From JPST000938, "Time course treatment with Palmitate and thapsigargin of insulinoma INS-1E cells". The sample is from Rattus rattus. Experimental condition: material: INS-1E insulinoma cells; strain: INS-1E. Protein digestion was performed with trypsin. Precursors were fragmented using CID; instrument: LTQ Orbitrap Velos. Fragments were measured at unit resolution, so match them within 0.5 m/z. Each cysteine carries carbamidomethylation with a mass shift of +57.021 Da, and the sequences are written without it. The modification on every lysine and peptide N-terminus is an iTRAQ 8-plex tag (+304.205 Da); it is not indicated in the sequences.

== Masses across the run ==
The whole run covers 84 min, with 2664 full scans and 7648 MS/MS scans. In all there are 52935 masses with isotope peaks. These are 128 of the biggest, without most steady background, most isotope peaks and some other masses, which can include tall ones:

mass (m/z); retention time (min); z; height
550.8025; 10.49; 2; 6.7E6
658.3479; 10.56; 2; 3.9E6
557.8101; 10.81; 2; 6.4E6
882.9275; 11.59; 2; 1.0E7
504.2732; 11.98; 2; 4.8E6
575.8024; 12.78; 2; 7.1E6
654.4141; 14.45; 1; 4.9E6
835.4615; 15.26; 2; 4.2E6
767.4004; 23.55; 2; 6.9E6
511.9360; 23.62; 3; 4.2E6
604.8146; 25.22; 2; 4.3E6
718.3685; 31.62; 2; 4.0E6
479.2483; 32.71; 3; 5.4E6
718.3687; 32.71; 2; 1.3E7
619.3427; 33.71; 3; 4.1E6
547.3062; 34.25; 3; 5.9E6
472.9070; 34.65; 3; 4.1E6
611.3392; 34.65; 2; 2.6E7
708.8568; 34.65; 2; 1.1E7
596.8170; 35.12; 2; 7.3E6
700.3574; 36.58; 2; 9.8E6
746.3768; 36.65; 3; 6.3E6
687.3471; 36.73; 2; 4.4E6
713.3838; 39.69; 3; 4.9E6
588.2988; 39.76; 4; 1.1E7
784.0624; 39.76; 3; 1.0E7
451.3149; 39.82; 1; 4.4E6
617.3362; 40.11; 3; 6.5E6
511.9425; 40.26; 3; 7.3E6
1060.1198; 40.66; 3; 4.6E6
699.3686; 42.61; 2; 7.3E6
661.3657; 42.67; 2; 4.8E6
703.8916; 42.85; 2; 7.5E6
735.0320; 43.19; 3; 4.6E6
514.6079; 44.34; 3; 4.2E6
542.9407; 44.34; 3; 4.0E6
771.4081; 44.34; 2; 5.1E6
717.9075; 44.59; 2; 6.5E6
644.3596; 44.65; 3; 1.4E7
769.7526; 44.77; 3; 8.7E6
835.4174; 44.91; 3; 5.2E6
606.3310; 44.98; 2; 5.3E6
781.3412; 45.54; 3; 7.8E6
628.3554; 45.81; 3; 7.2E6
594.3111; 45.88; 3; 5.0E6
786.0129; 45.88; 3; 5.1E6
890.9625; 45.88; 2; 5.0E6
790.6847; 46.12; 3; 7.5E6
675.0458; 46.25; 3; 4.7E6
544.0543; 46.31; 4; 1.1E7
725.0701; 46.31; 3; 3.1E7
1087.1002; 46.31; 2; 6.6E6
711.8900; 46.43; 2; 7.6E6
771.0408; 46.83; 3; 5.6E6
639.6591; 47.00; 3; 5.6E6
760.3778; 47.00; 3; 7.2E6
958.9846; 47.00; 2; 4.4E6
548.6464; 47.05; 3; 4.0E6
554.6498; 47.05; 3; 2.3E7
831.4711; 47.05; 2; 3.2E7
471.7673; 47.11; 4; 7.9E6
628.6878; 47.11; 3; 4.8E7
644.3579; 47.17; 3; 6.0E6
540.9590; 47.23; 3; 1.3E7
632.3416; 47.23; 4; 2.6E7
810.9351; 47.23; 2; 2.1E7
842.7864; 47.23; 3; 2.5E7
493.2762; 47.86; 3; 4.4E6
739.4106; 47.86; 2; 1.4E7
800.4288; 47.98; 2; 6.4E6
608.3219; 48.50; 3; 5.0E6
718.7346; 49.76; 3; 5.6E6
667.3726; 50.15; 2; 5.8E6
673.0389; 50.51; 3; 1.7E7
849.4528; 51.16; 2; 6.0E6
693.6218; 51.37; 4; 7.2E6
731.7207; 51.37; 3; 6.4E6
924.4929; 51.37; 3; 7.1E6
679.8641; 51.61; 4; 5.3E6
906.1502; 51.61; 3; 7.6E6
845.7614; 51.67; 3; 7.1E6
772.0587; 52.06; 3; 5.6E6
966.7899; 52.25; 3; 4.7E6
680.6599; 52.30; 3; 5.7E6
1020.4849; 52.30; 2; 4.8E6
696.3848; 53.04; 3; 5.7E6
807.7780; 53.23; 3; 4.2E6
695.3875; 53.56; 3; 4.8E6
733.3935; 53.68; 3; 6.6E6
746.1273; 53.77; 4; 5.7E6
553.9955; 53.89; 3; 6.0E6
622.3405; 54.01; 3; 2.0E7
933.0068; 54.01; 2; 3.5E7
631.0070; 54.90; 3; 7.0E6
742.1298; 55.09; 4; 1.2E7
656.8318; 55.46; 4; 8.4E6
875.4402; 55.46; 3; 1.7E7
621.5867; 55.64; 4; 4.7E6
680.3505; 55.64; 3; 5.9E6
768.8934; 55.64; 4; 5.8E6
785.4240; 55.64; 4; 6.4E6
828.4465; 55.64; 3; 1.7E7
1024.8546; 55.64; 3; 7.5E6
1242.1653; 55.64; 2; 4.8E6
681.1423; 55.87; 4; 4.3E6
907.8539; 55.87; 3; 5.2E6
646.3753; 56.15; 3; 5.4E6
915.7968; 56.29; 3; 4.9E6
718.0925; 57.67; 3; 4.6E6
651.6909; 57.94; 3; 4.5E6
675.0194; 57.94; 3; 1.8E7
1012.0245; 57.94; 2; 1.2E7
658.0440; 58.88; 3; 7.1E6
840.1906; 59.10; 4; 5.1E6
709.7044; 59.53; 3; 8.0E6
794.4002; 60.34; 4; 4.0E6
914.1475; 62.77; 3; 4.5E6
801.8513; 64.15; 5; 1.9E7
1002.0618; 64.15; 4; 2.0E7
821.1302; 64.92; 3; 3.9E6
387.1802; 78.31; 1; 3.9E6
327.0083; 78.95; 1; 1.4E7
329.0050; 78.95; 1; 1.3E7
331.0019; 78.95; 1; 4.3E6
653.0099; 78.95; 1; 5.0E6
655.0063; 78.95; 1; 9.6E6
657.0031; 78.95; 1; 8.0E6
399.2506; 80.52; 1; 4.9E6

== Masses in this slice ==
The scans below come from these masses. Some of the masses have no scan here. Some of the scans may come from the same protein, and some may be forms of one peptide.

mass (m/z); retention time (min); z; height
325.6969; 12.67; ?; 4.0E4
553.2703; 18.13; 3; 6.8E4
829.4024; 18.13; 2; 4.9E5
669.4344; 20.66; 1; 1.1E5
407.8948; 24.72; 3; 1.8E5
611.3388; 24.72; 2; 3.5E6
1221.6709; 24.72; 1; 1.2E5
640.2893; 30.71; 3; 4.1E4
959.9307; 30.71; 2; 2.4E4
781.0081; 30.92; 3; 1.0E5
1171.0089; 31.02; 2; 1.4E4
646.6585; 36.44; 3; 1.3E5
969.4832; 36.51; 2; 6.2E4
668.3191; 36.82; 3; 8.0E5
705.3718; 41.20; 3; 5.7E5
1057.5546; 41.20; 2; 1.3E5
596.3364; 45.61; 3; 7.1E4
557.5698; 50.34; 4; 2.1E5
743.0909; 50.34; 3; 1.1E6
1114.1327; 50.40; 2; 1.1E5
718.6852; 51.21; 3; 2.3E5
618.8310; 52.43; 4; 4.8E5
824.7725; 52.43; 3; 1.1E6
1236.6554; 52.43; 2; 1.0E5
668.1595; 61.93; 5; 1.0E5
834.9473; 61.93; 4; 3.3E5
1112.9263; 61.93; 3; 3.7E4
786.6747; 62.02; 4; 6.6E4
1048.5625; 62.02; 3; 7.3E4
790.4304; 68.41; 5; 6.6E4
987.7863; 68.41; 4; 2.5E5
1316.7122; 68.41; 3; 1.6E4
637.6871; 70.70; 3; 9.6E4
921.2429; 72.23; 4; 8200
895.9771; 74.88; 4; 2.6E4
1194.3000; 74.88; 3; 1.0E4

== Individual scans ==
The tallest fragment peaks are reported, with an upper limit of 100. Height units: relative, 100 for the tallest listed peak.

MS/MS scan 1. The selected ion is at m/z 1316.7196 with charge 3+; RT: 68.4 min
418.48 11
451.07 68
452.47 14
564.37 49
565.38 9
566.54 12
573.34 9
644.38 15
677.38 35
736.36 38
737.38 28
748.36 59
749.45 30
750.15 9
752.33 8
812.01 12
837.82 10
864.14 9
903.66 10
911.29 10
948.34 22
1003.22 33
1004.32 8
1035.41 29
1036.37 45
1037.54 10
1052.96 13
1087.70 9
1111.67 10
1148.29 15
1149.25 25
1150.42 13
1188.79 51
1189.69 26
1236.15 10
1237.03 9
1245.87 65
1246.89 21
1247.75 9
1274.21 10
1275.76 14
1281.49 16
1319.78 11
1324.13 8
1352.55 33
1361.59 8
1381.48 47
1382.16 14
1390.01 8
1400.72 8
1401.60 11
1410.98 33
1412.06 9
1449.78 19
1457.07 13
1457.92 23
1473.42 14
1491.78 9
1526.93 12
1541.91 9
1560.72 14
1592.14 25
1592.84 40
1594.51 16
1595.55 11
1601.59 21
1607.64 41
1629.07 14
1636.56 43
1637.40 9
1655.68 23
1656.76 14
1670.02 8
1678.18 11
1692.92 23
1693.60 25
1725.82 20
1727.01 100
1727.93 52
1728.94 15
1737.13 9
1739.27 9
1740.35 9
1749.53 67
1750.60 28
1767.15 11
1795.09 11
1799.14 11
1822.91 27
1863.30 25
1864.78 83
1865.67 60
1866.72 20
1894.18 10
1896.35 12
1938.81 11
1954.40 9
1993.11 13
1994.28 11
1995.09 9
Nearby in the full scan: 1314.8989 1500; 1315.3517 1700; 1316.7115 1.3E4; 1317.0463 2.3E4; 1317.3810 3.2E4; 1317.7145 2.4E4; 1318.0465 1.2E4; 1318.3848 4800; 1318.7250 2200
Marked peaks: 451.07 y1; 564.37 y2; 565.38 y2 iso1; 677.38 y3; 736.36 b5; 748.36 y4; 749.45 y4 iso1; 903.66 b17-H2O^2; 948.34 b18^2 or y6; 1111.67 y18^2; 1188.79 b10; 1189.69 b10 iso1; 1245.87 b11; 1246.89 b11 iso1; 1352.55 y23^2; 1400.72 b26^2; 1410.98 y10; 1412.06 y10 iso1; 1457.07 b27^2; 1473.42 y26^2; 1491.78 b28-H2O^2; 1636.56 b31^2; 1655.68 b15; 1656.76 b15 iso1; 1692.92 b32^2; 1727.01 b16; 1727.93 b16 iso1; 1749.53 b33^2
Likeliest peptide: LGGGM[+15.9949]PGLGQGPPTDAPAVDTAEQVYISSLALLK
Est. probability: 90%
From: Proteasome (Prosome, macropain) 26S subunit, non-ATPase, 14 (Psmd14, A0A0G2JZJ1, Rattus norvegicus)

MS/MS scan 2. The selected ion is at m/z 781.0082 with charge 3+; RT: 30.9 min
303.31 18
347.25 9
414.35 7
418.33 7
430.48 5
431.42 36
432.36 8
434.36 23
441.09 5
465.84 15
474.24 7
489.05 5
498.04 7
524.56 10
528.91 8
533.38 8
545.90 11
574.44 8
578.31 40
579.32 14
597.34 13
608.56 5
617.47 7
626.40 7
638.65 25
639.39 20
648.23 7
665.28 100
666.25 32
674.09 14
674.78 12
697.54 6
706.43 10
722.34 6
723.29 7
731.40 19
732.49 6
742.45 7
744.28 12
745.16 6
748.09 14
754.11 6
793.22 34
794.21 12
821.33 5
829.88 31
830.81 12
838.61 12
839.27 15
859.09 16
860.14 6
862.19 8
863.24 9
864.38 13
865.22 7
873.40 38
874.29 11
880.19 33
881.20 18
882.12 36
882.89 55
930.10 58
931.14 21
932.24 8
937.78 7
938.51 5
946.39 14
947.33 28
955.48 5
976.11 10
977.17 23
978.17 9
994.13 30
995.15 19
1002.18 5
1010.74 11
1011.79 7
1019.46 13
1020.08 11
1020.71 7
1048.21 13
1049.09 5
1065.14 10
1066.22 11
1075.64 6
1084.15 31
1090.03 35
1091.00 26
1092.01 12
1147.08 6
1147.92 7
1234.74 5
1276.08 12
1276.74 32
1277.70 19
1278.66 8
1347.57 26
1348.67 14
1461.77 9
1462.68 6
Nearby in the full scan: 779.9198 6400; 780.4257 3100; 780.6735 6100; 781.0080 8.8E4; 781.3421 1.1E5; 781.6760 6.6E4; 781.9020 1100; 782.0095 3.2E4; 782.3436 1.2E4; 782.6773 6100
Marked peaks: 303.31 y2; 431.42 y3; 432.36 y3 iso1; 434.36 b1; 533.38 y9^2; 578.31 y4; 579.32 y4 iso1; 597.34 b2; 626.40 y11^2; 638.65 b8^2; 648.23 y5-NH3; 665.28 y5; 666.25 y5 iso1; 674.09 b9^2; 706.43 y12^2; 722.34 b10-H2O^2; 731.40 b10^2; 744.28 b3; 745.16 b3 iso1; 793.22 y6; 794.21 y6 iso1; 829.88 b12-H2O^2; 839.27 b12^2; 880.19 y7; 881.20 y7 iso1; 882.12 b13^2; 994.13 y8; 995.15 y8 iso1; 1020.08 b15^2; 1084.15 b16^2; 1347.57 b9; 1348.67 b9 iso1
Likeliest peptide: EYM[+15.9949]DACGEANSQSFQQR
Est. probability: 99%
From: Zinc finger CCHC domain-containing protein 8 (Zcchc8, D3ZUL8, Rattus norvegicus)

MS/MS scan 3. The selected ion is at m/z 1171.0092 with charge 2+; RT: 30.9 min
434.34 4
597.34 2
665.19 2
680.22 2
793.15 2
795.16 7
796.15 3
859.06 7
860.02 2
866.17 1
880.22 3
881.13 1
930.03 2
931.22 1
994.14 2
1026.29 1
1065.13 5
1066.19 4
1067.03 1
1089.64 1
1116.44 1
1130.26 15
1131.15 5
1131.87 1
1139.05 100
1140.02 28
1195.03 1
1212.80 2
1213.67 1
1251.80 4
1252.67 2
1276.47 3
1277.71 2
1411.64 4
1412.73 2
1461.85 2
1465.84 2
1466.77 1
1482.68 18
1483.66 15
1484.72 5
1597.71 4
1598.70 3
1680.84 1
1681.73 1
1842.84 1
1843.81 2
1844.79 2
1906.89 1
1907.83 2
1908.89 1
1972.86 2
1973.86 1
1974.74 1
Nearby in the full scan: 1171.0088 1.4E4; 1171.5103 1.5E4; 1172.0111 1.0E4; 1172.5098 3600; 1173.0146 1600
The same neutral mass as scan 2, at another charge and at about the same time. The peaks in common include scan 2's b1, b2, y5 and y7.
Marked peaks: 434.34 b1; 597.34 b2; 665.19 y5; 880.22 y7; 881.13 y7 iso1; 1251.80 y11; 1252.67 y11 iso1; 1276.47 b8; 1411.64 y12; 1412.73 y12 iso1; 1461.85 b10; 1482.68 y13; 1483.66 y13 iso1; 1597.71 y14; 1598.70 y14 iso1
Likeliest peptide: EYM[+15.9949]DACGEANSQSFQQR
Est. probability: 99%
From: Zinc finger CCHC domain-containing protein 8 (Zcchc8, D3ZUL8, Rattus norvegicus)

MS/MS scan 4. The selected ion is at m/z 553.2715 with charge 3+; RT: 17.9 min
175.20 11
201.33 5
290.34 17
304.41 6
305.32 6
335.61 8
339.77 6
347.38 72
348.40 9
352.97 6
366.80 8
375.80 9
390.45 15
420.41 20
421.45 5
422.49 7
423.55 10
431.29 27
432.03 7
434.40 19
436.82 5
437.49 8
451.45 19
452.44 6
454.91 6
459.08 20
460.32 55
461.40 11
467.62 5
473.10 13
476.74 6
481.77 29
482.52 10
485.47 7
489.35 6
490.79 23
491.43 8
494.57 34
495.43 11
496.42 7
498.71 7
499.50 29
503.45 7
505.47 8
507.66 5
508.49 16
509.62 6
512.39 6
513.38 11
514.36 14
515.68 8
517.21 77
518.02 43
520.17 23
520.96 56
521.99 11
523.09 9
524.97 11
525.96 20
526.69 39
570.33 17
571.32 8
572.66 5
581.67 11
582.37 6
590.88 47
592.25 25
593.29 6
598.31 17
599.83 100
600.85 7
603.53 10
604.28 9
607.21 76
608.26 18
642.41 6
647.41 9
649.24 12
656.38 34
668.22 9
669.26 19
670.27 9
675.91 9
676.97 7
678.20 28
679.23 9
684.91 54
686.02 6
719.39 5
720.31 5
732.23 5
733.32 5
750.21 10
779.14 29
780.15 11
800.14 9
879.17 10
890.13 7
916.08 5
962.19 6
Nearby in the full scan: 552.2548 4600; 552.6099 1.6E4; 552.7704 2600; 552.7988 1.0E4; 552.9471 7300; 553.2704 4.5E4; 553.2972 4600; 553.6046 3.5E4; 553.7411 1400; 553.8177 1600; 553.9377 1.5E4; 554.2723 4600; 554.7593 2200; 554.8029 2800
Marked peaks: 175.20 y1; 339.77 y6^2; 347.38 y3; 390.45 y7^2; 460.32 y4; 461.40 y4 iso1; 490.79 b7^2; 517.21 b8-H2O^2; 526.69 b8^2; 590.88 b9-H2O^2; 592.25 b3; 593.29 b3 iso1; 599.83 b9^2; 607.21 y5; 608.26 y5 iso1; 647.41 b10-H2O^2; 649.24 b4; 656.38 b10^2; 675.91 b11-H2O^2; 678.20 y6; 679.23 y6 iso1; 684.91 b11^2; 750.21 b5; 779.14 y7; 780.15 y7 iso1
Likeliest peptide: EGTGTETAM[+15.9949]IGDR
Est. probability: 99%
From: Peptidyl-prolyl cis-trans isomerase FKBP4 (Fkbp4, Q9QVC8, Rattus norvegicus)

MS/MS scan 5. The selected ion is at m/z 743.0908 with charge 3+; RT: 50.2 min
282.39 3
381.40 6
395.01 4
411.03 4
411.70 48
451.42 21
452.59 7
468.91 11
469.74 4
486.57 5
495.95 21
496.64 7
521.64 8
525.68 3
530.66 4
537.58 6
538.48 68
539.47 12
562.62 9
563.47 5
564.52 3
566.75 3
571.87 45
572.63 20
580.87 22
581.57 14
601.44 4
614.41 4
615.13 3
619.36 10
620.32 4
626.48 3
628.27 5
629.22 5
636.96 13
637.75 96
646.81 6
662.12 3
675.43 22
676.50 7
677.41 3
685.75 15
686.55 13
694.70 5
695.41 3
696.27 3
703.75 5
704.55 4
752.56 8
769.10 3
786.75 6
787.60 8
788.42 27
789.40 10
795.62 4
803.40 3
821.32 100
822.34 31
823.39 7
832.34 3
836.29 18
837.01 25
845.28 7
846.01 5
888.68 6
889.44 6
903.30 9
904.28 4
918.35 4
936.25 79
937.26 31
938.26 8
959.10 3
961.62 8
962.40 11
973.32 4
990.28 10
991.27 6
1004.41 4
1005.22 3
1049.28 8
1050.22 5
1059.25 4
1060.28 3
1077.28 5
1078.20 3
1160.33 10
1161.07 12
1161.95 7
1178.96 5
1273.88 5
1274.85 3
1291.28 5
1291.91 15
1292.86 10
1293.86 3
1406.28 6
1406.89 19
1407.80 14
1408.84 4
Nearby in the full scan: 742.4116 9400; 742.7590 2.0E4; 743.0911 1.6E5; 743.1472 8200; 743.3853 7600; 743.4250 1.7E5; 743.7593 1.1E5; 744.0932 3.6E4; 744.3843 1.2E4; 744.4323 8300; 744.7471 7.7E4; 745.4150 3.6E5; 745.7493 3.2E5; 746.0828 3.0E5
Marked peaks: 411.70 y5^2; 451.42 y1; 452.59 y1 iso1; 468.91 y6^2; 495.95 b7^2; 538.48 y2; 562.62 b3; 580.87 b9-H2O^2; 619.36 y9^2 or y3-H2O; 637.75 y3 or b10-H2O^2; 675.43 b4; 676.50 b4 iso1; 788.42 b5; 789.40 b5 iso1; 821.32 y5; 822.34 y5 iso1; 936.25 y6; 937.26 y6 iso1; 1291.91 b10; 1292.86 b10 iso1; 1406.89 b11; 1407.80 b11 iso1
Likeliest peptide: GSLLIDSSTIDPSVSK
Est. probability: 99%
From: 3-hydroxyisobutyrate dehydrogenase, mitochondrial (Hibadh, P29266, Rattus norvegicus)

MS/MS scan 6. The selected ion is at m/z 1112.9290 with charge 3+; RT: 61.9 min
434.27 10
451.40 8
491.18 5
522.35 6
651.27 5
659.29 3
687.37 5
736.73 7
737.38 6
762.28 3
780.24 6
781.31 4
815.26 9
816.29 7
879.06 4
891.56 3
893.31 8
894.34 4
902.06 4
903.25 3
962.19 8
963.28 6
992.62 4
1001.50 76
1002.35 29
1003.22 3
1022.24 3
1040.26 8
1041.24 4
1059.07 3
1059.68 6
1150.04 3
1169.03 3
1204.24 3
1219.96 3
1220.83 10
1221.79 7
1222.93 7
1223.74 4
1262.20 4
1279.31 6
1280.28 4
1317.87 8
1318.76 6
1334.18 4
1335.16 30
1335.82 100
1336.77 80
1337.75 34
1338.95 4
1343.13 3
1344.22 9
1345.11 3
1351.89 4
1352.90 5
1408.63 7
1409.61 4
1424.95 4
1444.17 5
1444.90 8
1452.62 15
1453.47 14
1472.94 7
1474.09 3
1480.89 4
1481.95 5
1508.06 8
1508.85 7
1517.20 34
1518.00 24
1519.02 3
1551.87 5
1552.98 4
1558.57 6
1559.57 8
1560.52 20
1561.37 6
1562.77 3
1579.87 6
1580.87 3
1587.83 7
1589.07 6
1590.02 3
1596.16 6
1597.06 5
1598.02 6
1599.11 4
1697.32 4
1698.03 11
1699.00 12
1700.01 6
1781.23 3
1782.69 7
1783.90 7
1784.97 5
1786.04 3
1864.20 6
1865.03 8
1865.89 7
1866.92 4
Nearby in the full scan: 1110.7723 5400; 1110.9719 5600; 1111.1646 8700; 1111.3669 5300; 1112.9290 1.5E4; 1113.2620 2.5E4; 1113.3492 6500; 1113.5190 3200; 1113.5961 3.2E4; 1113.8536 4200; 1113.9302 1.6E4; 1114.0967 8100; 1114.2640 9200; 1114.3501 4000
Marked peaks: 434.27 b1; 451.40 y1; 491.18 b2; 522.35 y2; 651.27 y3; 687.37 b4; 780.24 y4; 815.26 b5; 893.31 y5; 894.34 y5 iso1; 1001.50 y12^2; 1059.07 y13^2; 1220.83 b8; 1221.79 b8 iso1; 1279.31 b17^2; 1335.82 b9; 1336.77 b9 iso1; 1452.62 y20^2; 1472.94 y7; 1474.09 y7 iso1; 1579.87 b11; 1580.87 b11 iso1; 1587.83 y8; 1865.03 b14; 1865.89 b14 iso1
Likeliest peptide: EGPVQFEEDPFGLDKFLEEAK
Est. probability: 99%
From: SNW domain-containing protein 1 (Snw1, D4A8G7, Rattus norvegicus)

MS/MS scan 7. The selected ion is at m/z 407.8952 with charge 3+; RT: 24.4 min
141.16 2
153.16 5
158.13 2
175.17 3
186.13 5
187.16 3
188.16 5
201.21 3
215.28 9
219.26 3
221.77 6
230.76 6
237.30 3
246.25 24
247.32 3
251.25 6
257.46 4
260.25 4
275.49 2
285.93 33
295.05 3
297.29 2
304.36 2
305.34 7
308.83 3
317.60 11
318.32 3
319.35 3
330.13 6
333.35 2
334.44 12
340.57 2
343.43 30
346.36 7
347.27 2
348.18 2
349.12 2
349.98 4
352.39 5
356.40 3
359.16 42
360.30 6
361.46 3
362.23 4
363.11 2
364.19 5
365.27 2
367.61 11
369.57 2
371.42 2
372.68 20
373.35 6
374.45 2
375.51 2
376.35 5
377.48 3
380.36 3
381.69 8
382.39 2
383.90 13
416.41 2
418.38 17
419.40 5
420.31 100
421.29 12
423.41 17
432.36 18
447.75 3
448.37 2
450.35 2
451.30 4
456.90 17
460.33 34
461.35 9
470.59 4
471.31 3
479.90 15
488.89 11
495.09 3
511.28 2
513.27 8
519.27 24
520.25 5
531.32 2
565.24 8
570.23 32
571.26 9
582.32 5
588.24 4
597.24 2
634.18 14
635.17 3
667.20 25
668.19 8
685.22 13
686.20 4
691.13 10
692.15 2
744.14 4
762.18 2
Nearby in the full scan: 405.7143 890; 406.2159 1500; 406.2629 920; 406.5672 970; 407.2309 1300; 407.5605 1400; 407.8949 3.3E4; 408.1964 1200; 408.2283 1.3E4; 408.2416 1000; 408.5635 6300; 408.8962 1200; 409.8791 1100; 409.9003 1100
Marked peaks: 175.17 y1; 246.25 y2; 359.16 y3; 360.30 y3 iso1; 372.68 b5-H2O^2; 420.31 b1; 421.29 b1 iso1; 423.41 b6-H2O^2; 432.36 b6^2; 460.33 y4; 461.35 y4 iso1; 479.90 b7-H2O^2; 488.89 b7^2; 519.27 b2; 520.25 b2 iso1; 531.32 y5; 588.24 y6; 634.18 b3; 635.17 b3 iso1
Likeliest peptide: DVDGATLAR
Est. probability: 99%
From: Alpha-internexin (Ina, P23565, Rattus norvegicus)

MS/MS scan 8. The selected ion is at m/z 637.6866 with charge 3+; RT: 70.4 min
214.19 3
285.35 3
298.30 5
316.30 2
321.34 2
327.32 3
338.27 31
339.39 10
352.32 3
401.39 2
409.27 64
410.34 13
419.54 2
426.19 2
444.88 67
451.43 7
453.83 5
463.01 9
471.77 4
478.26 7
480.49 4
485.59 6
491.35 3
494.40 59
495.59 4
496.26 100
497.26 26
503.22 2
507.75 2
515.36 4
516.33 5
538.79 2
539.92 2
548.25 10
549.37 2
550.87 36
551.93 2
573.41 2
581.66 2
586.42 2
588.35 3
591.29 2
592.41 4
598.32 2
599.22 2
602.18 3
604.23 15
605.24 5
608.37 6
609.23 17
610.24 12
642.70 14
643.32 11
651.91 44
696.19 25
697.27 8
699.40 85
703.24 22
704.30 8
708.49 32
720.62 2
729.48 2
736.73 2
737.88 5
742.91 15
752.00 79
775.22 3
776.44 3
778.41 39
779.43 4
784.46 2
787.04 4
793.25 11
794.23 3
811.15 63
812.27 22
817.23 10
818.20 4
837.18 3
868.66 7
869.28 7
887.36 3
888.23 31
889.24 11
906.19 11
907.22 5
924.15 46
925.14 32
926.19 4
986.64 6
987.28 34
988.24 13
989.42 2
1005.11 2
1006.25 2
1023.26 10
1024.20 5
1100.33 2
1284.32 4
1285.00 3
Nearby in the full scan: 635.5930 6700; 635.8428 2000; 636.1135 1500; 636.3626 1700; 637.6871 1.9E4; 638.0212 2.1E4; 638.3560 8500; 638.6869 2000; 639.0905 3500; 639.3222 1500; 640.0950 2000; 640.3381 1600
Marked peaks: 338.27 y2; 409.27 y3 or b5^2; 463.01 y8^2 or a2; 494.40 b7^2; 496.26 y4; 497.26 y4 iso1; 548.25 y10^2; 550.87 b8^2; 604.23 b3; 605.24 b3 iso1; 609.23 y5; 642.70 b10-H2O^2; 651.91 b10^2; 696.19 y6; 697.27 y6 iso1; 699.40 b11-H2O^2; 703.24 b4; 704.30 b4 iso1; 708.49 b11^2; 742.91 b12-H2O^2; 752.00 b12^2; 778.41 b13-H2O^2; 793.25 y7-H2O; 794.23 y7-H2O iso1; 811.15 y7; 812.27 y7 iso1; 817.23 b5; 818.20 b5 iso1; 888.23 b6; 889.24 b6 iso1; 924.15 y8; 925.14 y8 iso1; 987.28 b7; 988.24 b7 iso1; 1023.26 y9; 1024.20 y9 iso1
Likeliest peptide: DALVNAVIDSLSAYR
Est. probability: 99%
From: SEC24 homolog A, COPII coat complex component (Sec24a, D3ZZA8, Rattus norvegicus)

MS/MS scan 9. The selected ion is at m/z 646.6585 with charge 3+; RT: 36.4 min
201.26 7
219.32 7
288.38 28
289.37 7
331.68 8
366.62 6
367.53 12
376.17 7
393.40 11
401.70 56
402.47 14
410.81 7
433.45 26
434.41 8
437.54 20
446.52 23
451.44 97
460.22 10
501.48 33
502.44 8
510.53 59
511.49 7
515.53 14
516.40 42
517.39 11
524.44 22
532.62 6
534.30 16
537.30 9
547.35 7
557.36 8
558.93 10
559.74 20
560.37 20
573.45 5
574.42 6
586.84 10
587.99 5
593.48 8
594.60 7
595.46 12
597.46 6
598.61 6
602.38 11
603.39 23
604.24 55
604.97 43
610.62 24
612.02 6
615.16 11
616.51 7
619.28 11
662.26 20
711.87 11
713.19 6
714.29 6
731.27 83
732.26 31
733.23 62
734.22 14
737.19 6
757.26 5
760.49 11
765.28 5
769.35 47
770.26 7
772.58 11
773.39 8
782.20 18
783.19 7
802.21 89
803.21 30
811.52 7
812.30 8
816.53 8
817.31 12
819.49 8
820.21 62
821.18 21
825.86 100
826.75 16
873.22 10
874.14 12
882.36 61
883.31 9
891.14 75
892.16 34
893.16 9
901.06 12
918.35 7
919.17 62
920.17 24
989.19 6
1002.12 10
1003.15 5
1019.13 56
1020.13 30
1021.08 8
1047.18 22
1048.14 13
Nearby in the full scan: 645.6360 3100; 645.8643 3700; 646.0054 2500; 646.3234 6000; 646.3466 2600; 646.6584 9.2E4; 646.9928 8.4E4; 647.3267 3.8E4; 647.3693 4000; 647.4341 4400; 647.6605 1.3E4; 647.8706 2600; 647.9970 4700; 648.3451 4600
Marked peaks: 446.52 y7^2; 510.53 y8^2; 516.40 y4; 517.39 y4 iso1; 524.44 b7^2; 547.35 b2; 559.74 y9^2; 603.39 y10^2; 604.24 b8^2; 662.26 b3; 711.87 b10^2; 713.19 y6-H2O; 714.29 y6-NH3; 731.27 y6; 732.26 y6 iso1; 733.23 b4; 734.22 b4 iso1; 769.35 b11^2; 820.21 b5; 821.18 b5 iso1; 825.86 b12^2; 882.36 b13^2; 891.14 y7; 892.16 y7 iso1; 919.17 b6; 920.17 b6 iso1; 1019.13 y8; 1020.13 y8 iso1
Likeliest peptide: QNDASVQCSQDILR
Est. probability: 99%
From: Mediator of RNA polymerase II transcription subunit 13 (Med13, F1LXU0, Rattus norvegicus)

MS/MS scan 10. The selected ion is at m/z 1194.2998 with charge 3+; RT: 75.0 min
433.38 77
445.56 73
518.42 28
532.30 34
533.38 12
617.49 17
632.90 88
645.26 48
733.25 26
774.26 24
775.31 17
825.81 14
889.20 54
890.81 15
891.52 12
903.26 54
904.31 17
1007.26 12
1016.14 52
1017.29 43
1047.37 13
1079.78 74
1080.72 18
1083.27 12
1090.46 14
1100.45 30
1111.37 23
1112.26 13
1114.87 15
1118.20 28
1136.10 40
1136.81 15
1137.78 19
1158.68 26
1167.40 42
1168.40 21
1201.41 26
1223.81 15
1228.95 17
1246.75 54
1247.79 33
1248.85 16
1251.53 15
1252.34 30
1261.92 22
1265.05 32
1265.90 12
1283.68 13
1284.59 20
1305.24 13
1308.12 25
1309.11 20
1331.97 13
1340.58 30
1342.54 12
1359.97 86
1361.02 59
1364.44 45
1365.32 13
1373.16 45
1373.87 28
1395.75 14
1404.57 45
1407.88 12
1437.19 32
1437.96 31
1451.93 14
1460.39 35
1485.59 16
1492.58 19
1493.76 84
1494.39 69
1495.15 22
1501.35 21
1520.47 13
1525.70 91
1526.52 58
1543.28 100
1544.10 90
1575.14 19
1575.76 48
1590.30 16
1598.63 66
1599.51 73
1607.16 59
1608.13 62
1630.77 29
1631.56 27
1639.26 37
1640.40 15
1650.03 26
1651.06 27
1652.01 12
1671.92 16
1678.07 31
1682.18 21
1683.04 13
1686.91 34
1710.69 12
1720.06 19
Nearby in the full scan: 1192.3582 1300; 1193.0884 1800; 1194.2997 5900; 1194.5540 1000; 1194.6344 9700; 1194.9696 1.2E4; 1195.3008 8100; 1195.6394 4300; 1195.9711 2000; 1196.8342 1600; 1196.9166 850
Marked peaks: 532.30 b2; 533.38 b2 iso1; 632.90 y10^2; 645.26 b3; 733.25 y6; 774.26 b4; 825.81 y14^2; 889.20 y7; 890.81 y15^2; 903.26 b5; 904.31 b5 iso1; 1111.37 y19^2; 1342.54 b9-NH3; 1404.57 y24^2; 1525.70 y26^2; 1575.14 y27^2
Likeliest peptide: QVLEELTELPVM[+15.9949]VELASDFLDRNTPVFR
Est. probability: 99%
From: Glutamine--fructose-6-phosphate aminotransferase [isomerizing] 1 (Gfpt1, P82808, Rattus norvegicus) (or a close relative)

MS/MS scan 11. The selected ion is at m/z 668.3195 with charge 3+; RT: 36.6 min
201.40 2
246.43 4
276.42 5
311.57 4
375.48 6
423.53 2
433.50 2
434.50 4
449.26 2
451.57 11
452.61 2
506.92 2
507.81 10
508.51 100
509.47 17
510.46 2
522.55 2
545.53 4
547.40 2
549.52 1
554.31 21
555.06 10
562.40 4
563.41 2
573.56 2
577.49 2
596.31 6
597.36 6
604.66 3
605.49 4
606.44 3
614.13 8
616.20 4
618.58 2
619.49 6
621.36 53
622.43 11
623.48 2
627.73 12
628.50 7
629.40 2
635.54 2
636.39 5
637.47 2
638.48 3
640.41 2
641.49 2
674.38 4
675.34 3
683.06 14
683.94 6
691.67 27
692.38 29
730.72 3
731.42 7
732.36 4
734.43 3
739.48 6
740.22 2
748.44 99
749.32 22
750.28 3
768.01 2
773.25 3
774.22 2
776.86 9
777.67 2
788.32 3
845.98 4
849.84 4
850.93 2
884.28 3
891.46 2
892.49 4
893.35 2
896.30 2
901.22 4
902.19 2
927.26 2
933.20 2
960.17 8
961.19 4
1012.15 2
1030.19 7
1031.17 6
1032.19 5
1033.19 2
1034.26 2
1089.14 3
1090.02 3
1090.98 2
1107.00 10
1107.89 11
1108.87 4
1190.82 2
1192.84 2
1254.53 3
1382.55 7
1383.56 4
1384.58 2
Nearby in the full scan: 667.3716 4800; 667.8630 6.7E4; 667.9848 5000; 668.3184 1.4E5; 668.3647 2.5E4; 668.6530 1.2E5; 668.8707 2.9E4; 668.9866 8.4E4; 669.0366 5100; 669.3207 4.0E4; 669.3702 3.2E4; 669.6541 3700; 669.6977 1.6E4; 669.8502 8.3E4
Marked peaks: nothing assigned
Likeliest peptide: no reliable match

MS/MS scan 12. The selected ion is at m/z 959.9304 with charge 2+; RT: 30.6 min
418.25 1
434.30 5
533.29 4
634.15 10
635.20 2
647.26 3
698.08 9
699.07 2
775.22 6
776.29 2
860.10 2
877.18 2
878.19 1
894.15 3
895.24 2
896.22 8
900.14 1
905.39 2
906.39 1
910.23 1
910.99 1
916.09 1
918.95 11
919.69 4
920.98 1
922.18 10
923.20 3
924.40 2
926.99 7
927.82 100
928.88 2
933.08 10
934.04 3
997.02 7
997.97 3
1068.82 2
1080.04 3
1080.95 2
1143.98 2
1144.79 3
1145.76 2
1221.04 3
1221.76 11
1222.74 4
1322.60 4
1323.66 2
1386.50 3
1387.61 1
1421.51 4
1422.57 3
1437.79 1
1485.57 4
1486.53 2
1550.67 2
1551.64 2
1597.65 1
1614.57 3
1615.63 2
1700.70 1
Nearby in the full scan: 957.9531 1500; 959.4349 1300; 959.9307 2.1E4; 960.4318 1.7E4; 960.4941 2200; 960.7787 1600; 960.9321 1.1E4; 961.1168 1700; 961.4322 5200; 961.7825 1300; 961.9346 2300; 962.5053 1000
Marked peaks: 434.30 b1; 533.29 b2; 647.26 b3; 698.08 y5; 699.07 y5 iso1; 775.22 b4; 776.29 b4 iso1; 922.18 b5; 923.20 b5 iso1; 1221.76 b8; 1222.74 b8 iso1; 1386.50 y11; 1387.61 y11 iso1; 1485.57 y12; 1486.53 y12 iso1; 1597.65 b11
Likeliest peptide: EVNQFPSDSECM[+15.9949]R
Est. probability: 99%
From: Ankyrin repeat domain-containing protein 17 (Ankrd17, A0A8I6AAR9, Rattus norvegicus)

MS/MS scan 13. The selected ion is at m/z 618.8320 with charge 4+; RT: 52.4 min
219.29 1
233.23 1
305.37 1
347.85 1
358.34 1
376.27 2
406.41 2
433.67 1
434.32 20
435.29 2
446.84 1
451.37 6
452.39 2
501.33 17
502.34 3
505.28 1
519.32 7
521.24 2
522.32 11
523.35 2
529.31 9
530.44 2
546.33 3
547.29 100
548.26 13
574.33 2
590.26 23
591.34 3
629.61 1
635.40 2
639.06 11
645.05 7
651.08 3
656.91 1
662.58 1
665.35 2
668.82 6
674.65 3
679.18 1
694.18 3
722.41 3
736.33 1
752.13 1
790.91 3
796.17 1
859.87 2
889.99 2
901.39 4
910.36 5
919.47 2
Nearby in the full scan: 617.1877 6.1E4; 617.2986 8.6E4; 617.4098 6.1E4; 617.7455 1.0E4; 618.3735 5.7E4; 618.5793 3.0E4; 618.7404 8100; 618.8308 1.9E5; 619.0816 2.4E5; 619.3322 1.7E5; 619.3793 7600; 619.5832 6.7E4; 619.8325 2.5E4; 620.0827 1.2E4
Marked peaks: 434.32 y1-NH3; 435.29 y1-NH3 iso1; 451.37 y1; 452.39 y1 iso1; 522.32 y2; 523.35 y2 iso1; 590.26 b3-NH3; 591.34 b3-NH3 iso1; 694.18 b4; 722.41 b11-H2O^2; 790.91 y11^2; 910.36 b14-H2O^2
Likeliest peptide: TSNSPTPDDELFQTLAK
Est. probability: 90%
From: Carboxypeptidase N catalytic chain (Cpn1, Q9EQV8, Rattus norvegicus)

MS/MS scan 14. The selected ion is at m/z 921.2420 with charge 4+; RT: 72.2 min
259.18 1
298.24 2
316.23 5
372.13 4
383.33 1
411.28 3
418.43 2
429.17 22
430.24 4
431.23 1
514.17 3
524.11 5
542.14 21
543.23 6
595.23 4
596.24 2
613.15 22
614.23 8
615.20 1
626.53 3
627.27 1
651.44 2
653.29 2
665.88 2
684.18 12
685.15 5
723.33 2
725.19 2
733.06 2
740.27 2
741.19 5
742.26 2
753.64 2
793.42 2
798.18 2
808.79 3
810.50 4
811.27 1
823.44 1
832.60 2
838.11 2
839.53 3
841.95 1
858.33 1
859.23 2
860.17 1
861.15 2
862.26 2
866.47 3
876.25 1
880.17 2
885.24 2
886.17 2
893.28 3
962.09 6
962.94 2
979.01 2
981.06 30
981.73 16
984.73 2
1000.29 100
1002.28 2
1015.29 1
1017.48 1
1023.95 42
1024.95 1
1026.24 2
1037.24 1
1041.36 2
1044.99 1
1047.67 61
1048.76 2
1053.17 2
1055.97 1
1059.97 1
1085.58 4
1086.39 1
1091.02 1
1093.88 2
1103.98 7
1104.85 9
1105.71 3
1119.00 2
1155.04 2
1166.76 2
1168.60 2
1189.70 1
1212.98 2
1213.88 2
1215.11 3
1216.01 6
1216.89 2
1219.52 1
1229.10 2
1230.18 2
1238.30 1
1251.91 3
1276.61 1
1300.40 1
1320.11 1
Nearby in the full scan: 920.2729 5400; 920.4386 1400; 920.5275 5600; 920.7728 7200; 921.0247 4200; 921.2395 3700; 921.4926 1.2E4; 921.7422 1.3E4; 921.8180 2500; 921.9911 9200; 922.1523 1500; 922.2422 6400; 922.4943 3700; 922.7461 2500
Marked peaks: nothing assigned
Likeliest peptide: unidentified

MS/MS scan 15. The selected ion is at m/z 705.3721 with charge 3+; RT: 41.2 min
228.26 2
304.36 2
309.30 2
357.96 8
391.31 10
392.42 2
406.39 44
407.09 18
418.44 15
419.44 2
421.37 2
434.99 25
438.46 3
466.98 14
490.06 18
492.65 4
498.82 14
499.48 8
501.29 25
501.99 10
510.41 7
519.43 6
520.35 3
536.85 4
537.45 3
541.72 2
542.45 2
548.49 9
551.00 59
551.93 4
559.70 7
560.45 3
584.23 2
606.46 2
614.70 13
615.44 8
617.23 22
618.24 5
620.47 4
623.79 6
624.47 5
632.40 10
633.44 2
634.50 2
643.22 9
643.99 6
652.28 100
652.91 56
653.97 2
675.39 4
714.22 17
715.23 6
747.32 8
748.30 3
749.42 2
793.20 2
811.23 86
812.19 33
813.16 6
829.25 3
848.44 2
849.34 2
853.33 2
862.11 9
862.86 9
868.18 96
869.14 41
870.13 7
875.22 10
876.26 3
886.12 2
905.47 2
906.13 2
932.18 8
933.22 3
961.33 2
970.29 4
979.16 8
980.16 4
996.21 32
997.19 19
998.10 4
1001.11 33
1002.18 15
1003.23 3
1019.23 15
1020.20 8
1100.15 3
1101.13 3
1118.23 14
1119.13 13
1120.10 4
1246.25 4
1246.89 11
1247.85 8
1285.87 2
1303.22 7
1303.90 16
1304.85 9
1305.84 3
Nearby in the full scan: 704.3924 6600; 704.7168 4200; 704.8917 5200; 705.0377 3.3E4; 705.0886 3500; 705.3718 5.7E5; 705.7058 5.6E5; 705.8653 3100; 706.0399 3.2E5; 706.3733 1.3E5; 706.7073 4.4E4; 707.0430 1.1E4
Marked peaks: 391.31 y3; 392.42 y3 iso1; 406.39 y7^2; 434.99 y8^2; 498.82 y9^2; 501.29 b2-H2O; 548.49 y10^2; 551.00 b8-H2O^2; 559.70 b8^2; 614.70 b9-H2O^2; 617.23 y5; 618.24 y5 iso1; 620.47 y12^2; 623.79 b9^2; 632.40 b3; 633.44 b3 iso1; 643.22 b10-H2O^2; 652.28 b10^2; 714.22 y6; 715.23 y6 iso1; 747.32 b4; 748.30 b4 iso1; 811.23 y7; 812.19 y7 iso1; 868.18 y8; 869.14 y8 iso1; 875.22 b5; 876.26 b5 iso1; 996.21 y9; 997.19 y9 iso1; 1019.23 b7; 1020.20 b7 iso1
Likeliest peptide: LTLDQGSVQGPPPESER
Est. probability: 99%
From: Gamma-tubulin complex component (Tubgcp2, A6HXD6, Rattus norvegicus)

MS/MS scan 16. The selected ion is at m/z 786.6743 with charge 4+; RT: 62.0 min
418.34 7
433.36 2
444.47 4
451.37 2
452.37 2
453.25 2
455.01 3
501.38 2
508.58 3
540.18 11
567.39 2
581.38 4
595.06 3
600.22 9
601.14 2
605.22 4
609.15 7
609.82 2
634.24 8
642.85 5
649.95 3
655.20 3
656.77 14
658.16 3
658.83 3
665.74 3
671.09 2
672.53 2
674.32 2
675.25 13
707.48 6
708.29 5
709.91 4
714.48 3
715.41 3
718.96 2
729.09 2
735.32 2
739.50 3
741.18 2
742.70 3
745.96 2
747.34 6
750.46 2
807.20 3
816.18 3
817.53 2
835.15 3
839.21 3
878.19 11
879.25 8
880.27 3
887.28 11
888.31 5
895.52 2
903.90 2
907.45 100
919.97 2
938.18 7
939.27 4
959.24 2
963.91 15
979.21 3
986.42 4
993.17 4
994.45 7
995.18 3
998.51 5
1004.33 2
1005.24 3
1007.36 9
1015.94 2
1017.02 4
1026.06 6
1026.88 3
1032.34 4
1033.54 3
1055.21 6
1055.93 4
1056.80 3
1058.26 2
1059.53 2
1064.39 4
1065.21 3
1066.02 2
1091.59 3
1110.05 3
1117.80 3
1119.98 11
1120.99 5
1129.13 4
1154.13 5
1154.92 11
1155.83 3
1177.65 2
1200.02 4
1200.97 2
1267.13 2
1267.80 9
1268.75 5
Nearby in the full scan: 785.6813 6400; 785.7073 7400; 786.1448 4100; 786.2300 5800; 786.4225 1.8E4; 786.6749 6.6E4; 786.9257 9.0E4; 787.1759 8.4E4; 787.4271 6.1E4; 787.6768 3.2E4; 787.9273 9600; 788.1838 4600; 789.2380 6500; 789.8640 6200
Marked peaks: 433.36 b1; 675.25 b3; 907.45 y16^2; 963.91 y17^2; 1119.98 y20-H2O^2
Likeliest peptide: QLEVIENSIPSVGLVEESEDRLVER
Est. probability: 90%
From: Spectrin repeat containing nuclear envelope protein 1 (Syne1, A0ABK0LEP2, Rattus norvegicus)

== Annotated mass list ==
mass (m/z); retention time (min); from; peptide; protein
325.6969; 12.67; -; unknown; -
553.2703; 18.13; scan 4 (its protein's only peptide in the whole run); EGTGTETAM[+15.9949]IGDR; Fkbp4 (rests on one peptide)
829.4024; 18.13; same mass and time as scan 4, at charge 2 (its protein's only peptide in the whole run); EGTGTETAM[+15.9949]IGDR; Fkbp4 (rests on one peptide)
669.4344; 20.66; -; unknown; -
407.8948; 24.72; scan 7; DVDGATLAR; Ina
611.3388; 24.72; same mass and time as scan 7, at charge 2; DVDGATLAR; Ina
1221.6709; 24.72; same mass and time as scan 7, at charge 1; DVDGATLAR; Ina
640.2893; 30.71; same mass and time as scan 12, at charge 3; EVNQFPSDSECM[+15.9949]R; Ankrd17
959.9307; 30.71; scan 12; EVNQFPSDSECM[+15.9949]R; Ankrd17
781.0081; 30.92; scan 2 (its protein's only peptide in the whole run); EYM[+15.9949]DACGEANSQSFQQR; Zcchc8 (rests on one peptide)
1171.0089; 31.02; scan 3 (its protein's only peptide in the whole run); EYM[+15.9949]DACGEANSQSFQQR; Zcchc8 (rests on one peptide)
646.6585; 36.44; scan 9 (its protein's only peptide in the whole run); QNDASVQCSQDILR; Med13 (rests on one peptide)
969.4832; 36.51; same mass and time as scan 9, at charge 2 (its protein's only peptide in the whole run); QNDASVQCSQDILR; Med13 (rests on one peptide)
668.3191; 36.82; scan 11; unknown; -
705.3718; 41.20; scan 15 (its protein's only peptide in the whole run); LTLDQGSVQGPPPESER; Tubgcp2 (rests on one peptide)
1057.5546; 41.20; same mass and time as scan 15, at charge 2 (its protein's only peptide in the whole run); LTLDQGSVQGPPPESER; Tubgcp2 (rests on one peptide)
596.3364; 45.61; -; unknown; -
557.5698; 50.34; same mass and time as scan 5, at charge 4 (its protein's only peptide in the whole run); GSLLIDSSTIDPSVSK; Hibadh (rests on one peptide)
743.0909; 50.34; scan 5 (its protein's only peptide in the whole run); GSLLIDSSTIDPSVSK; Hibadh (rests on one peptide)
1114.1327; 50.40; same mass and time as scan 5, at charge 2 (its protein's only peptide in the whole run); GSLLIDSSTIDPSVSK; Hibadh (rests on one peptide)
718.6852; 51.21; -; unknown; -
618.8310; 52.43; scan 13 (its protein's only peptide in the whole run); TSNSPTPDDELFQTLAK; Cpn1 (rests on one peptide)
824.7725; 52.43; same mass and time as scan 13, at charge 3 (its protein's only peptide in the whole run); TSNSPTPDDELFQTLAK; Cpn1 (rests on one peptide)
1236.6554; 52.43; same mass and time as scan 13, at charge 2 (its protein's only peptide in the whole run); TSNSPTPDDELFQTLAK; Cpn1 (rests on one peptide)
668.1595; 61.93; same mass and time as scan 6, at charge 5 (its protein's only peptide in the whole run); EGPVQFEEDPFGLDKFLEEAK; Snw1 (rests on one peptide)
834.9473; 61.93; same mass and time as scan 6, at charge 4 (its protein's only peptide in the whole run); EGPVQFEEDPFGLDKFLEEAK; Snw1 (rests on one peptide)
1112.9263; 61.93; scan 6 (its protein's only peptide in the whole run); EGPVQFEEDPFGLDKFLEEAK; Snw1 (rests on one peptide)
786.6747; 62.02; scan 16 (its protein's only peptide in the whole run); QLEVIENSIPSVGLVEESEDRLVER; Syne1 (rests on one peptide)
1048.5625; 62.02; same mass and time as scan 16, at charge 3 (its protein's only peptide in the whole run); QLEVIENSIPSVGLVEESEDRLVER; Syne1 (rests on one peptide)
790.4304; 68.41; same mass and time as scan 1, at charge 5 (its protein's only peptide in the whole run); LGGGM[+15.9949]PGLGQGPPTDAPAVDTAEQVYISSLALLK; Psmd14 (rests on one peptide)
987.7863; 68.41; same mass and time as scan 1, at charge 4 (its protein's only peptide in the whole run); LGGGM[+15.9949]PGLGQGPPTDAPAVDTAEQVYISSLALLK; Psmd14 (rests on one peptide)
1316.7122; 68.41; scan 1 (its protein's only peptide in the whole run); LGGGM[+15.9949]PGLGQGPPTDAPAVDTAEQVYISSLALLK; Psmd14 (rests on one peptide)
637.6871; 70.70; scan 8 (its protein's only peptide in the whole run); DALVNAVIDSLSAYR; Sec24a (rests on one peptide)
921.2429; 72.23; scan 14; unknown; -
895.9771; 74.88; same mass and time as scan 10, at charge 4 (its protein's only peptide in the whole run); QVLEELTELPVM[+15.9949]VELASDFLDRNTPVFR; Gfpt1 (or a close relative) (rests on one peptide)
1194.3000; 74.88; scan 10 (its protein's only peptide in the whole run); QVLEELTELPVM[+15.9949]VELASDFLDRNTPVFR; Gfpt1 (or a close relative) (rests on one peptide)